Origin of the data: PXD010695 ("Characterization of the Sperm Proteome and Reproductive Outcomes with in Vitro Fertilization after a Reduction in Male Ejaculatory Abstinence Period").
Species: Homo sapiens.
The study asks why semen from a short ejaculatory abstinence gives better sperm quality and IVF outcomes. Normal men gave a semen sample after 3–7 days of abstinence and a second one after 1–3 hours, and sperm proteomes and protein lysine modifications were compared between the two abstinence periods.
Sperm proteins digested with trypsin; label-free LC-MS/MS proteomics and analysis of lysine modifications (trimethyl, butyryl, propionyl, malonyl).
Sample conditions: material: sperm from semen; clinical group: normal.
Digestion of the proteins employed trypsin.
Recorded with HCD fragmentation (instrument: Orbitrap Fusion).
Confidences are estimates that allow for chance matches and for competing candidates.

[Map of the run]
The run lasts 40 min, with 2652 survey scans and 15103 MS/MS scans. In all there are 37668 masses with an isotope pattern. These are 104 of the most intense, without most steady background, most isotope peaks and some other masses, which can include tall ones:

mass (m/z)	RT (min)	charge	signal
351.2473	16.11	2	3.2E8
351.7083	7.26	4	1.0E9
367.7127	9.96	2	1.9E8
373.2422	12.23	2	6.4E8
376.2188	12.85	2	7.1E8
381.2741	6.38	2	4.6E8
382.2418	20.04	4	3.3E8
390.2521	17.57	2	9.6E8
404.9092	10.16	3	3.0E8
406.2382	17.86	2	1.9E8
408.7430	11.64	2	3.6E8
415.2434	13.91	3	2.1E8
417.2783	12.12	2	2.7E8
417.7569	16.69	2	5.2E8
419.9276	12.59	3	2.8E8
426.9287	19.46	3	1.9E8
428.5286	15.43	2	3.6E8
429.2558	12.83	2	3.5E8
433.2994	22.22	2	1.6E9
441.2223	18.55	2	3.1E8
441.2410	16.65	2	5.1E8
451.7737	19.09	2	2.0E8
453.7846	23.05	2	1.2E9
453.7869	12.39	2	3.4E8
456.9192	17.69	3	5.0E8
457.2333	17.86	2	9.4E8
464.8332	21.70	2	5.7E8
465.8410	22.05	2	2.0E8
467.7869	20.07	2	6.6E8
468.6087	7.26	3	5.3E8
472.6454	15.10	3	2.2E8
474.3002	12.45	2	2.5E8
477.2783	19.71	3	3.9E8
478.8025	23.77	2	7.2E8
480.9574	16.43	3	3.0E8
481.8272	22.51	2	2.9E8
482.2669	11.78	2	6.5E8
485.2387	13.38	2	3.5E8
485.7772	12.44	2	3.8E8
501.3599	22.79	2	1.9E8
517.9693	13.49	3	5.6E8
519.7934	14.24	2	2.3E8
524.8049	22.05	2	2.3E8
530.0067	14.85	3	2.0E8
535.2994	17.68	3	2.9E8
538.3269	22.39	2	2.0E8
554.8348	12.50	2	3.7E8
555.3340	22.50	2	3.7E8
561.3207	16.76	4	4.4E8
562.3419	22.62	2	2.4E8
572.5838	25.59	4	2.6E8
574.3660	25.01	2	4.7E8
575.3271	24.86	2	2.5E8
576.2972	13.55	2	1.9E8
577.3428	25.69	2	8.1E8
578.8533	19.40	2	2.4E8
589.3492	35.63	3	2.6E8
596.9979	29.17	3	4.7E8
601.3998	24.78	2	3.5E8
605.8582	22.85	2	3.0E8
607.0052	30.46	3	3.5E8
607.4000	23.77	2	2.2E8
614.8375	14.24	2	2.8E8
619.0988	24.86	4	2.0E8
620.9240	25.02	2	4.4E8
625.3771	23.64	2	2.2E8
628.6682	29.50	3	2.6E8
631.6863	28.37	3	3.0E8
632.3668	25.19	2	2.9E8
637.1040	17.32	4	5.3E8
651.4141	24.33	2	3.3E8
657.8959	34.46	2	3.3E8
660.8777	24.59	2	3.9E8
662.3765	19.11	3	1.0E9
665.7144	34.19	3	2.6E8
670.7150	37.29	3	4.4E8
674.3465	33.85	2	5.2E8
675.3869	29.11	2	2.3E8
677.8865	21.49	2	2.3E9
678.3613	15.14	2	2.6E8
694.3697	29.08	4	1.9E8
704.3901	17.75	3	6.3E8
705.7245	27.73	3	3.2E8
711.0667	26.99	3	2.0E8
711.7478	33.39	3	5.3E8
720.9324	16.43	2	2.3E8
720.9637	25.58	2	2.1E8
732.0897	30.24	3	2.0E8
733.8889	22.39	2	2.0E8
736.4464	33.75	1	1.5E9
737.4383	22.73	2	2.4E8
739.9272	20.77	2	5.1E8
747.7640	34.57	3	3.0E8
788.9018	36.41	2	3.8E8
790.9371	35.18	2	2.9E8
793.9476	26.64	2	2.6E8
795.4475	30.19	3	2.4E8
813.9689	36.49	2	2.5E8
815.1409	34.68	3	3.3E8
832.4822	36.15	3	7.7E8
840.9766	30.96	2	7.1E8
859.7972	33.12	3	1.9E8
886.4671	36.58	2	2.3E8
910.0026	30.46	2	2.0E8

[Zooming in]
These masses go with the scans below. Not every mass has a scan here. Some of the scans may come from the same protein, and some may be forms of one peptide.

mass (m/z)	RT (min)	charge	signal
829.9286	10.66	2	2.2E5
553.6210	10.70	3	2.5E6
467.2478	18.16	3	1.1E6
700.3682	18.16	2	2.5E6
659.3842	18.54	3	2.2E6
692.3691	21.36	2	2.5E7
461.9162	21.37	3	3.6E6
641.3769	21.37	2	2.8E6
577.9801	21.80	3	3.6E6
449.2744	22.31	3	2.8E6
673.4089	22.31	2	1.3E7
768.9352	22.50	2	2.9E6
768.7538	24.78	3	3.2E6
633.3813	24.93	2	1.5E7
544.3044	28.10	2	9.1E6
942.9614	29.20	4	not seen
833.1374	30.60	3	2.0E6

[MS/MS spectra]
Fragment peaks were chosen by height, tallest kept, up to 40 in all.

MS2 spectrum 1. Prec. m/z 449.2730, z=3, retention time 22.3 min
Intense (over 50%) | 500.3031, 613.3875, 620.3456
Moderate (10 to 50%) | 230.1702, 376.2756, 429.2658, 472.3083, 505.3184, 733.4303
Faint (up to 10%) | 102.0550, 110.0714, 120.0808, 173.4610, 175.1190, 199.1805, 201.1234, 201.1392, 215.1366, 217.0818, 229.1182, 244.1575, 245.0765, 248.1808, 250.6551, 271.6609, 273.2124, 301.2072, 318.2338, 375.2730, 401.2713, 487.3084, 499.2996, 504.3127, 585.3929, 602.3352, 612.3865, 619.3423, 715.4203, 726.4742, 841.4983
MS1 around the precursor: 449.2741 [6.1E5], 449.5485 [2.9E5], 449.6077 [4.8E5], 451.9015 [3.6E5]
Candidate: [TMT6plex]-AQALLDEK[TMT6plex]
Estimated confidence: high, 99%
Protein: Dynein axonemal heavy chain 8 (DNAH8, Q96JB1)
Peaks accounted for: [(102.0550, "Imm-E"), (201.1234, "int(LD-CO)"), (217.0818, "int(DE-CO)"), (229.1182, "int(LD)"), (230.1702, "intact tag"), (244.1575, "y2-H2O++"), (245.0765, "int(DE)"), (273.2124, "a1"), (301.2072, "b1"), (376.2756, "y1"), (401.2713, "a2"), (429.2658, "b2"), (472.3083, "a3"), (487.3084, "y2-H2O"), (500.3031, "b3"), (505.3184, "y2"), (585.3929, "a4"), (602.3352, "y3-H2O"), (613.3875, "b4"), (620.3456, "y3"), (715.4203, "y4-H2O"), (726.4742, "b5"), (733.4303, "y4"), (841.4983, "b6")]

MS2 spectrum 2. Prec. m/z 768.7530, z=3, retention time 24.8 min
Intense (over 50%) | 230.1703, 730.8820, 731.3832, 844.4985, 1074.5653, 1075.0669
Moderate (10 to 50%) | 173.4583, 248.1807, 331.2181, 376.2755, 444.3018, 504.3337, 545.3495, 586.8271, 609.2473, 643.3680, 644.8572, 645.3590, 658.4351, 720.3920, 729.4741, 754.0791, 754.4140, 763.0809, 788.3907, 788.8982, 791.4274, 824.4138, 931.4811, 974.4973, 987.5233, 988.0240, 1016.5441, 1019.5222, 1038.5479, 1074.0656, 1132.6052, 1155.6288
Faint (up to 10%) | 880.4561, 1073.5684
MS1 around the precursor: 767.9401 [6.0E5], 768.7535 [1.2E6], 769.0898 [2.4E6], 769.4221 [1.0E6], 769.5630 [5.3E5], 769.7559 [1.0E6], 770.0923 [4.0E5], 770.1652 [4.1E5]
Candidate: [TMT6plex]-TLTLAN[Deamidated]GDRIPMAPSC[Carbamidomethyl]K[TMT6plex]
Estimated confidence: high, 99%
Protein: Dynein axonemal heavy chain 8 (DNAH8, Q96JB1)
Peaks accounted for: [(230.1703, "intact tag"), (331.2181, "b1"), (376.2755, "y1"), (444.3018, "b2"), (545.3495, "b3"), (586.8271, "b9++"), (643.3680, "b10++"), (644.8572, "y9++"), (645.3590, "y9++ 13C"), (658.4351, "b4"), (720.3920, "y4"), (729.4741, "b5"), (730.8820, "y11++"), (731.3832, "y11++ 13C"), (763.0809, "precursor-NH3+++"), (788.3907, "y12++"), (788.8982, "y12++ 13C"), (791.4274, "y5"), (844.4985, "b6"), (880.4561, "y14++"), (987.5233, "y16++"), (988.0240, "y16++ 13C"), (1016.5441, "b8"), (1019.5222, "y7"), (1132.6052, "y8"), (1155.6288, "b9-NH3")]

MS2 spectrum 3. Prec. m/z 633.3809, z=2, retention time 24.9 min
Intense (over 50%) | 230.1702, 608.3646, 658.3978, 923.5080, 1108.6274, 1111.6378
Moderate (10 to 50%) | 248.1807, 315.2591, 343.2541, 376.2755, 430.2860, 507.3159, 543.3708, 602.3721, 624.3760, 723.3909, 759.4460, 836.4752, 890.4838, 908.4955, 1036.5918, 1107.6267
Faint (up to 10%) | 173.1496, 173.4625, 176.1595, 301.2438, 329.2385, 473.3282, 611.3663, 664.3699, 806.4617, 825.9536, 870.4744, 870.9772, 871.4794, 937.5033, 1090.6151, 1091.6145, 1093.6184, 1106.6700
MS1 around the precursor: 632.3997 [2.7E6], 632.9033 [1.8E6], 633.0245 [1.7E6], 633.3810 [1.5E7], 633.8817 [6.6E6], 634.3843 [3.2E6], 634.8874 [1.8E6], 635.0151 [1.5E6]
Candidate: [TMT6plex]-LSLDTMK[TMT6plex]
Estimated confidence: high, 99%
Protein: Dynein axonemal heavy chain 8 (DNAH8, Q96JB1)
Peaks accounted for: [(230.1702, "intact tag"), (315.2591, "a1"), (343.2541, "b1"), (376.2755, "y1"), (430.2860, "b2"), (507.3159, "y2"), (543.3708, "b3"), (608.3646, "y3"), (624.3760, "precursor-H2O++"), (658.3978, "b4"), (723.3909, "y4"), (759.4460, "b5"), (836.4752, "y5"), (890.4838, "b6"), (923.5080, "y6")]

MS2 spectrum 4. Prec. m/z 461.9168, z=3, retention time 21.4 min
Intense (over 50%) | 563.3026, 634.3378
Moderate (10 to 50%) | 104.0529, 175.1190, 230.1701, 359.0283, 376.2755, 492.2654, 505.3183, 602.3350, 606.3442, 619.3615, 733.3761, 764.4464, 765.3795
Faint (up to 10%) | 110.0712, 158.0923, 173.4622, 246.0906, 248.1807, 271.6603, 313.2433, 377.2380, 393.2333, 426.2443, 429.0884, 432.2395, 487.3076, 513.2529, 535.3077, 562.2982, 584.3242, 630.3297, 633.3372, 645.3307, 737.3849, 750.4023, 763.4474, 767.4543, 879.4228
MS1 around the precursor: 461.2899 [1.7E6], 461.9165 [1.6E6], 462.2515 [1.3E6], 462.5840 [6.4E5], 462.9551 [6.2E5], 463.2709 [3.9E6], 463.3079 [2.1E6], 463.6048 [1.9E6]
Candidate: [TMT6plex]-FDAAMNEK[TMT6plex]
Estimated confidence: high, 99%
Protein: Dynein axonemal heavy chain 8 (DNAH8, Q96JB1)
Peaks accounted for: [(104.0529, "Imm-M"), (230.1701, "intact tag"), (246.0906, "int(MN)"), (376.2755, "y1"), (377.2380, "b1"), (487.3076, "y2-H2O"), (492.2654, "b2"), (505.3183, "y2"), (535.3077, "a3"), (563.3026, "b3"), (602.3350, "y3-NH3"), (606.3442, "a4"), (619.3615, "y3"), (634.3378, "b4"), (733.3761, "y4-NH3"), (737.3849, "a5"), (750.4023, "y4"), (765.3795, "b5"), (879.4228, "b6")]

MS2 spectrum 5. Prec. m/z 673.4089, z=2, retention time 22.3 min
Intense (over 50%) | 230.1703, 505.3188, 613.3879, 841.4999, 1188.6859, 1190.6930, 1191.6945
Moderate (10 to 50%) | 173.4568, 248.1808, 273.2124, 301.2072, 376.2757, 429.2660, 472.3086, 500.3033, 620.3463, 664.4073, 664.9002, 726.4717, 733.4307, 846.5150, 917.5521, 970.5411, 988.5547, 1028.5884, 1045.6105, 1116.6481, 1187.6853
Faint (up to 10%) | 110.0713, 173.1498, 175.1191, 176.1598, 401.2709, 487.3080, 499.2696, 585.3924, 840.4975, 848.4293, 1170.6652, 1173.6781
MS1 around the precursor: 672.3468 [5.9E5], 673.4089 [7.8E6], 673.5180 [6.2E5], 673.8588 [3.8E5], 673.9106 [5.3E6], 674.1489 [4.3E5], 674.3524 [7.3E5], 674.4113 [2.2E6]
Same neutral mass as scan 1, in a different charge state and at about the same time. The peaks in common include that scan's b3, b4, b5, b6, y1, y2, y3 and y4.
Candidate: [TMT6plex]-AQALLDEK[TMT6plex]
Estimated confidence: high, 99%
Protein: Dynein axonemal heavy chain 8 (DNAH8, Q96JB1)
Peaks accounted for: [(230.1703, "intact tag"), (273.2124, "a1"), (301.2072, "b1"), (376.2757, "y1"), (401.2709, "a2"), (429.2660, "b2"), (472.3086, "a3"), (487.3080, "y2-H2O"), (500.3033, "b3"), (505.3188, "y2"), (585.3924, "a4"), (613.3879, "b4"), (620.3463, "y3"), (664.4073, "precursor-H2O++"), (664.9002, "precursor-NH3++"), (726.4717, "b5"), (733.4307, "y4"), (841.4999, "b6"), (846.5150, "y5"), (917.5521, "y6"), (970.5411, "b7"), (1028.5884, "y7-NH3"), (1045.6105, "y7")]

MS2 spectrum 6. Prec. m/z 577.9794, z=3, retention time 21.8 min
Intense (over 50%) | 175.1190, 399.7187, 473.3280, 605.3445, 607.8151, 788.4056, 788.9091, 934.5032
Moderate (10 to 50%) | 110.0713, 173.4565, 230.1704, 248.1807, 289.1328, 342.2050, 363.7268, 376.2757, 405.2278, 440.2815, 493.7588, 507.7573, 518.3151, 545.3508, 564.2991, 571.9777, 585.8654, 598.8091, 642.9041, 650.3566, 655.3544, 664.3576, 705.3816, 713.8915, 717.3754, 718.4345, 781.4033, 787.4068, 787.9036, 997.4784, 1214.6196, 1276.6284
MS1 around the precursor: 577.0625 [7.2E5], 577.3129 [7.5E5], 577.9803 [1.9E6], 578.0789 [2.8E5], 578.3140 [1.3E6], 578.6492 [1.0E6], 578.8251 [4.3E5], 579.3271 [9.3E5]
Candidate: [TMT6plex]-ARPEDSELSIVMR
Estimated confidence: high, 99%
Protein: Dynein axonemal heavy chain 8 (DNAH8, Q96JB1)
Peaks accounted for: [(175.1190, "y1"), (230.1704, "intact tag"), (289.1328, "y2-NH3"), (342.2050, "b4++"), (399.7187, "b5++"), (405.2278, "y3"), (440.2815, "b2-NH3"), (507.7573, "b7++"), (518.3151, "y4"), (564.2991, "b8++"), (571.9777, "precursor-H2O+++"), (598.8091, "b9-H2O++"), (605.3445, "y5"), (607.8151, "b9++"), (655.3544, "b10-H2O++"), (664.3576, "b10++"), (705.3816, "b11-NH3++"), (713.8915, "b11++"), (718.4345, "y6"), (781.4033, "b5-NH3"), (934.5032, "y8"), (997.4784, "b7-NH3"), (1214.6196, "b9")]

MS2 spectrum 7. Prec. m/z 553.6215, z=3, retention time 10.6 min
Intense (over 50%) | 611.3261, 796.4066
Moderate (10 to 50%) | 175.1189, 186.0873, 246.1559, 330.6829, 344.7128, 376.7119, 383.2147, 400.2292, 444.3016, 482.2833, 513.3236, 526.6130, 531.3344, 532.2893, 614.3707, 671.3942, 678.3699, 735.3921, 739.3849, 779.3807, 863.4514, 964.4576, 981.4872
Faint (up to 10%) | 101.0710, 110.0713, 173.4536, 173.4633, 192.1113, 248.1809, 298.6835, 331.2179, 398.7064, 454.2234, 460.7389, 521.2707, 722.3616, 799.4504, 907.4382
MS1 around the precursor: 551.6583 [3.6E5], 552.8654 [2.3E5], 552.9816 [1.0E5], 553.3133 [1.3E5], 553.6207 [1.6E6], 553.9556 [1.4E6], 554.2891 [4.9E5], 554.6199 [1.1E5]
Candidate: [TMT6plex]-TISM[Oxidation]GQGQEVHAR
Estimated confidence: high, 99%
Protein: Dynein axonemal heavy chain 8 (DNAH8, Q96JB1)
Peaks accounted for: [(101.0710, "Imm-Q"), (110.0713, "Imm-H"), (175.1189, "y1"), (186.0873, "int(GQ)"), (192.1113, "y3++"), (246.1559, "y2"), (331.2179, "b1"), (383.2147, "y3"), (398.7064, "y7++"), (444.3016, "b2"), (454.2234, "y8-NH3++"), (482.2833, "y4"), (513.3236, "b3-H2O"), (531.3344, "b3"), (532.2893, "precursor-CH4SO+++"), (611.3261, "y5"), (614.3707, "b4-CH4SO"), (671.3942, "b5-CH4SO"), (678.3699, "b4"), (722.3616, "y6-NH3"), (735.3921, "b5"), (739.3849, "y6"), (779.3807, "y7-NH3"), (796.4066, "y7"), (799.4504, "b6-CH4SO"), (863.4514, "b6"), (907.4382, "y8-NH3"), (964.4576, "y9-NH3"), (981.4872, "y9")]

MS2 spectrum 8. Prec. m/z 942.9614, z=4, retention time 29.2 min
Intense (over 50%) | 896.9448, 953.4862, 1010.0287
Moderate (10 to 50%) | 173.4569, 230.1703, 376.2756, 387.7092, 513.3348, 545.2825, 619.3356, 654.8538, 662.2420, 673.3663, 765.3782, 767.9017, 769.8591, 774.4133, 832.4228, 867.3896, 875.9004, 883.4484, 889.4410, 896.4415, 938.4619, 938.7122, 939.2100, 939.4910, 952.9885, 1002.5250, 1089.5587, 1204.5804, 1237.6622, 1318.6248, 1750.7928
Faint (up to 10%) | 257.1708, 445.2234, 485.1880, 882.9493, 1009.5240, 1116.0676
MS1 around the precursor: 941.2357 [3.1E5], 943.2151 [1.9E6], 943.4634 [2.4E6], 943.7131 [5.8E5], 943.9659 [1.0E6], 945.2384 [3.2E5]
Candidate: [TMT6plex]-SWFDK[TMT6plex]DAPEEEIIPDGYNDSLDTC[Carbamidomethyl]HK[TMT6plex]
Estimated confidence: high, 99%
Protein: Dynein axonemal heavy chain 8 (DNAH8, Q96JB1)
Peaks accounted for: [(230.1703, "intact tag"), (257.1708, "y2++"), (376.2756, "y1"), (387.7092, "y4++"), (445.2234, "y5++"), (485.1880, "int(PEEE)"), (513.3348, "y2"), (545.2825, "y7++"), (619.3356, "b6++"), (654.8538, "b7++"), (662.2420, "int(PDGYND)"), (673.3663, "y3"), (765.3782, "b4"), (767.9017, "b9++"), (769.8591, "y11++"), (774.4133, "y4"), (832.4228, "b10++"), (867.3896, "y13-NH3++"), (875.9004, "y13++"), (889.4410, "y5"), (896.9448, "b11++"), (938.4619, "precursor-H2O++++"), (938.7122, "precursor-NH3++++"), (953.4862, "b12++"), (1002.5250, "y6"), (1010.0287, "b13++"), (1089.5587, "y7"), (1116.0676, "b15++"), (1204.5804, "y8"), (1237.6622, "b6"), (1318.6248, "y9"), (1750.7928, "y13")]

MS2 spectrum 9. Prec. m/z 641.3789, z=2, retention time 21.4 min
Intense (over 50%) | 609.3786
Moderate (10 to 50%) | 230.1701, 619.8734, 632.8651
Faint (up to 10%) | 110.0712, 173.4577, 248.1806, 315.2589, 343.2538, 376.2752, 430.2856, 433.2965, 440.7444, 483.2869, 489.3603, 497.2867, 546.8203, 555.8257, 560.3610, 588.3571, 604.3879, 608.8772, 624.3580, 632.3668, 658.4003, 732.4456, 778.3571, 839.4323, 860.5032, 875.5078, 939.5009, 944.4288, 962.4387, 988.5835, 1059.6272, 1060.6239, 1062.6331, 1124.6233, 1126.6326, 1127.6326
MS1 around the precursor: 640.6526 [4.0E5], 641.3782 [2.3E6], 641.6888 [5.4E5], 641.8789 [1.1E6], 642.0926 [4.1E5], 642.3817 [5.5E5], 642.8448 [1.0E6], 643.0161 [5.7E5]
Against scan 3, this peptide measures about 16.00 Da heavier. Shared peaks include scan 3's b1, b2, b4 and y1. Shifted by that mass: that scan's y3 to 624.3580, y6 to 939.5009.
Candidate: [TMT6plex]-LSLDTM[Oxidation]K[TMT6plex]
Estimated confidence: high, 98%
Protein: Dynein axonemal heavy chain 8 (DNAH8, Q96JB1)
Peaks accounted for: [(230.1701, "intact tag"), (315.2589, "a1"), (343.2538, "b1"), (376.2752, "y1"), (430.2856, "b2"), (560.3610, "y3-CH4SO"), (609.3786, "precursor-CH4SO++"), (624.3580, "y3"), (632.3668, "precursor-H2O++"), (632.8651, "precursor-NH3++"), (658.4003, "b4"), (875.5078, "y6-CH4SO"), (939.5009, "y6")]

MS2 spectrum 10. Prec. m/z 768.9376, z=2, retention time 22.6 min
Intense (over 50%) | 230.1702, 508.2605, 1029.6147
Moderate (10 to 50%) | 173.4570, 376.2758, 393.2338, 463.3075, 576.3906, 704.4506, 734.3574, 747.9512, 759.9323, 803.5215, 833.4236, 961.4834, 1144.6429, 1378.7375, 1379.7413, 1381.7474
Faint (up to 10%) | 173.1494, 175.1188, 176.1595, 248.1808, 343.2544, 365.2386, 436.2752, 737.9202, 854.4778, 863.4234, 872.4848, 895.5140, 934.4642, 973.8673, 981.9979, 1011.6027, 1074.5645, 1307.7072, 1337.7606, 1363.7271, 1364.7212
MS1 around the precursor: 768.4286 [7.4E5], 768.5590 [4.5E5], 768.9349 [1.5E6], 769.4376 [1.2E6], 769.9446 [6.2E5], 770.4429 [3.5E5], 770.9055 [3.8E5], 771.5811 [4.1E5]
Candidate: [TMT6plex]-YDPEVQLSK[TMT6plex]
Estimated confidence: high, 99%
Protein: Dynein axonemal heavy chain 8 (DNAH8, Q96JB1)
Peaks accounted for: [(230.1702, "intact tag"), (365.2386, "a1"), (376.2758, "y1"), (393.2338, "b1"), (463.3075, "y2"), (508.2605, "b2"), (576.3906, "y3"), (704.4506, "y4"), (734.3574, "b4"), (759.9323, "precursor-H2O++"), (803.5215, "y5"), (833.4236, "b5"), (961.4834, "b6"), (1011.6027, "y7-H2O"), (1029.6147, "y7"), (1074.5645, "b7"), (1144.6429, "y8")]

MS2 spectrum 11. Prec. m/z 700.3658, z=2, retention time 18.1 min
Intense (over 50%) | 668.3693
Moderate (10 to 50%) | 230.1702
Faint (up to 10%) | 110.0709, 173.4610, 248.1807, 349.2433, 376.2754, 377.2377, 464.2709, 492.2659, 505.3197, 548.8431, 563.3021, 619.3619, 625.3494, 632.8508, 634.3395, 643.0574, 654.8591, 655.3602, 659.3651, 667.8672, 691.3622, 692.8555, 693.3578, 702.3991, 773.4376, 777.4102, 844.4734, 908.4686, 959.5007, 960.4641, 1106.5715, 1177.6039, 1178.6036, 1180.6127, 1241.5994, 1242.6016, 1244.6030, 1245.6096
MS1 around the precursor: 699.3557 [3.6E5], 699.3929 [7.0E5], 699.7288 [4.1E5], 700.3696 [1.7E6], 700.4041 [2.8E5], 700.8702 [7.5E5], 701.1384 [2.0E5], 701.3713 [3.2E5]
Against scan 4, the neutral mass is about 15.99 Da heavier. Shared peaks include scan 4's b1, b2, b3, b4, y1, y2 and y3.
Candidate: [TMT6plex]-FDAAM[Oxidation]NEK[TMT6plex]
Estimated confidence: fairly high, 90%
Protein: Dynein axonemal heavy chain 8 (DNAH8, Q96JB1)
Peaks accounted for: [(230.1702, "intact tag"), (349.2433, "a1"), (376.2754, "y1"), (377.2377, "b1"), (464.2709, "a2"), (492.2659, "b2"), (505.3197, "y2"), (563.3021, "b3"), (619.3619, "y3"), (634.3395, "b4"), (668.3693, "precursor-CH4SO++"), (691.3622, "precursor-H2O++"), (702.3991, "y4-CH4SO"), (773.4376, "y5-CH4SO"), (844.4734, "y6-CH4SO"), (908.4686, "y6"), (959.5007, "y7-CH4SO"), (960.4641, "b7-CH4SO")]

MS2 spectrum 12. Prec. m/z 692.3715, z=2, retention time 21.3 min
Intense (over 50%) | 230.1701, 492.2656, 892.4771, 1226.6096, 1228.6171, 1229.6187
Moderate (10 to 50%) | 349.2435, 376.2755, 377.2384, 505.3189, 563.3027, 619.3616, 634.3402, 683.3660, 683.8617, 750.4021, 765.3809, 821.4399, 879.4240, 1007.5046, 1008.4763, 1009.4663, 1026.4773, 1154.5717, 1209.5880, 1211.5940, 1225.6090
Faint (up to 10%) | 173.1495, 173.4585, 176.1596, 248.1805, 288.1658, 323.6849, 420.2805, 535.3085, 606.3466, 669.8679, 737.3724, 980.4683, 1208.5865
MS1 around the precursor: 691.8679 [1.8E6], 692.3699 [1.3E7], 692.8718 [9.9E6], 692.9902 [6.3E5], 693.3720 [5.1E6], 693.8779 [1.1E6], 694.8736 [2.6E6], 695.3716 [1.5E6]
Same neutral mass as scan 4, at another charge and at about the same time. Shared peaks include scan 4's b3, b4, b5, b6, y1, y2, y3 and y4.
Candidate: [TMT6plex]-FDAAMNEK[TMT6plex]
Estimated confidence: high, 99%
Protein: Dynein axonemal heavy chain 8 (DNAH8, Q96JB1)
Peaks accounted for: [(230.1701, "intact tag"), (349.2435, "a1"), (376.2755, "y1"), (377.2384, "b1"), (492.2656, "b2"), (505.3189, "y2"), (535.3085, "a3"), (563.3027, "b3"), (606.3466, "a4"), (619.3616, "y3"), (634.3402, "b4"), (683.3660, "precursor-H2O++"), (683.8617, "precursor-NH3++"), (750.4021, "y4"), (765.3809, "b5"), (821.4399, "y5"), (879.4240, "b6"), (892.4771, "y6"), (1007.5046, "y7")]

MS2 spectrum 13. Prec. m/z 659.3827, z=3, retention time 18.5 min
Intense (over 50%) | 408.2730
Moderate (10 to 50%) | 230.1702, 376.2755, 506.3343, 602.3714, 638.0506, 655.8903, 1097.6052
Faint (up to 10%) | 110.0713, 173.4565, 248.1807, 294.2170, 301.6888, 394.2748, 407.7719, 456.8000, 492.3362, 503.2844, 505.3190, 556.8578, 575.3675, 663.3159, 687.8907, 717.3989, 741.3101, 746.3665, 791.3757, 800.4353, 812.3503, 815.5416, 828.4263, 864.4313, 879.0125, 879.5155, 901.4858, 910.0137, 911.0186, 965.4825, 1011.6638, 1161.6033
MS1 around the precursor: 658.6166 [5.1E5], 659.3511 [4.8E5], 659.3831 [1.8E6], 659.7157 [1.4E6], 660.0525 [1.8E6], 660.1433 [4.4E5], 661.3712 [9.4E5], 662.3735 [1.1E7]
Candidate: [TMT6plex]-K[TMT6plex]IDPVTM[Oxidation]DPEK[TMT6plex]
Estimated confidence: high, 99%
Protein: Dynein axonemal heavy chain 8 (DNAH8, Q96JB1)
Peaks accounted for: [(230.1702, "intact tag"), (294.2170, "b1++"), (301.6888, "y3++"), (376.2755, "y1"), (408.2730, "b3++"), (456.8000, "b4++"), (505.3190, "y2"), (506.3343, "b5++"), (556.8578, "b6++"), (602.3714, "y3"), (638.0506, "precursor-CH4SO+++"), (687.8907, "b8++"), (717.3989, "y4"), (800.4353, "y5-CH4SO"), (815.5416, "b3"), (864.4313, "y5"), (901.4858, "y6-CH4SO"), (965.4825, "y6"), (1011.6638, "b5"), (1097.6052, "y8-CH4SO"), (1161.6033, "y8")]

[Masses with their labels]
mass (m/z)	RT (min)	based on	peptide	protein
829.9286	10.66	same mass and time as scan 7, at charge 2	[TMT6plex]-TISM[Oxidation]GQGQEVHAR	DNAH8
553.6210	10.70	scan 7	[TMT6plex]-TISM[Oxidation]GQGQEVHAR	DNAH8
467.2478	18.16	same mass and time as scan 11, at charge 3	[TMT6plex]-FDAAM[Oxidation]NEK[TMT6plex]	DNAH8
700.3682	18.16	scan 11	[TMT6plex]-FDAAM[Oxidation]NEK[TMT6plex]	DNAH8
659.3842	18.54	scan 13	[TMT6plex]-K[TMT6plex]IDPVTM[Oxidation]DPEK[TMT6plex]	DNAH8
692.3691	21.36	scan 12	[TMT6plex]-FDAAMNEK[TMT6plex]	DNAH8
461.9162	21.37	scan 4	[TMT6plex]-FDAAMNEK[TMT6plex]	DNAH8
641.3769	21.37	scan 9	[TMT6plex]-LSLDTM[Oxidation]K[TMT6plex]	DNAH8
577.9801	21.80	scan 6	[TMT6plex]-ARPEDSELSIVMR	DNAH8
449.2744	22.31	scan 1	[TMT6plex]-AQALLDEK[TMT6plex]	DNAH8
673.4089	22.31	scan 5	[TMT6plex]-AQALLDEK[TMT6plex]	DNAH8
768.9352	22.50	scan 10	[TMT6plex]-YDPEVQLSK[TMT6plex]	DNAH8
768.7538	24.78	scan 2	[TMT6plex]-TLTLAN[Deamidated]GDRIPMAPSC[Carbamidomethyl]K[TMT6plex]	DNAH8
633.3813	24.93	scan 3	[TMT6plex]-LSLDTMK[TMT6plex]	DNAH8
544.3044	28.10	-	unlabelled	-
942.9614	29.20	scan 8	[TMT6plex]-SWFDK[TMT6plex]DAPEEEIIPDGYNDSLDTC[Carbamidomethyl]HK[TMT6plex]	DNAH8
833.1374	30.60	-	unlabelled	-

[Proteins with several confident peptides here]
- Scans 1, 2, 3, 4, 5, 6, 7, 8, 9, 10, 11, 12 and 13: 9 peptides of Dynein axonemal heavy chain 8 (DNAH8, Q96JB1). These scans cover residues 856-862, 2037-2049, 2224-2240, 2473-2481, 3197-3207, 3311-3318, 3329-3336, 3836-3861 and 3937-3949 of its 4490 residues.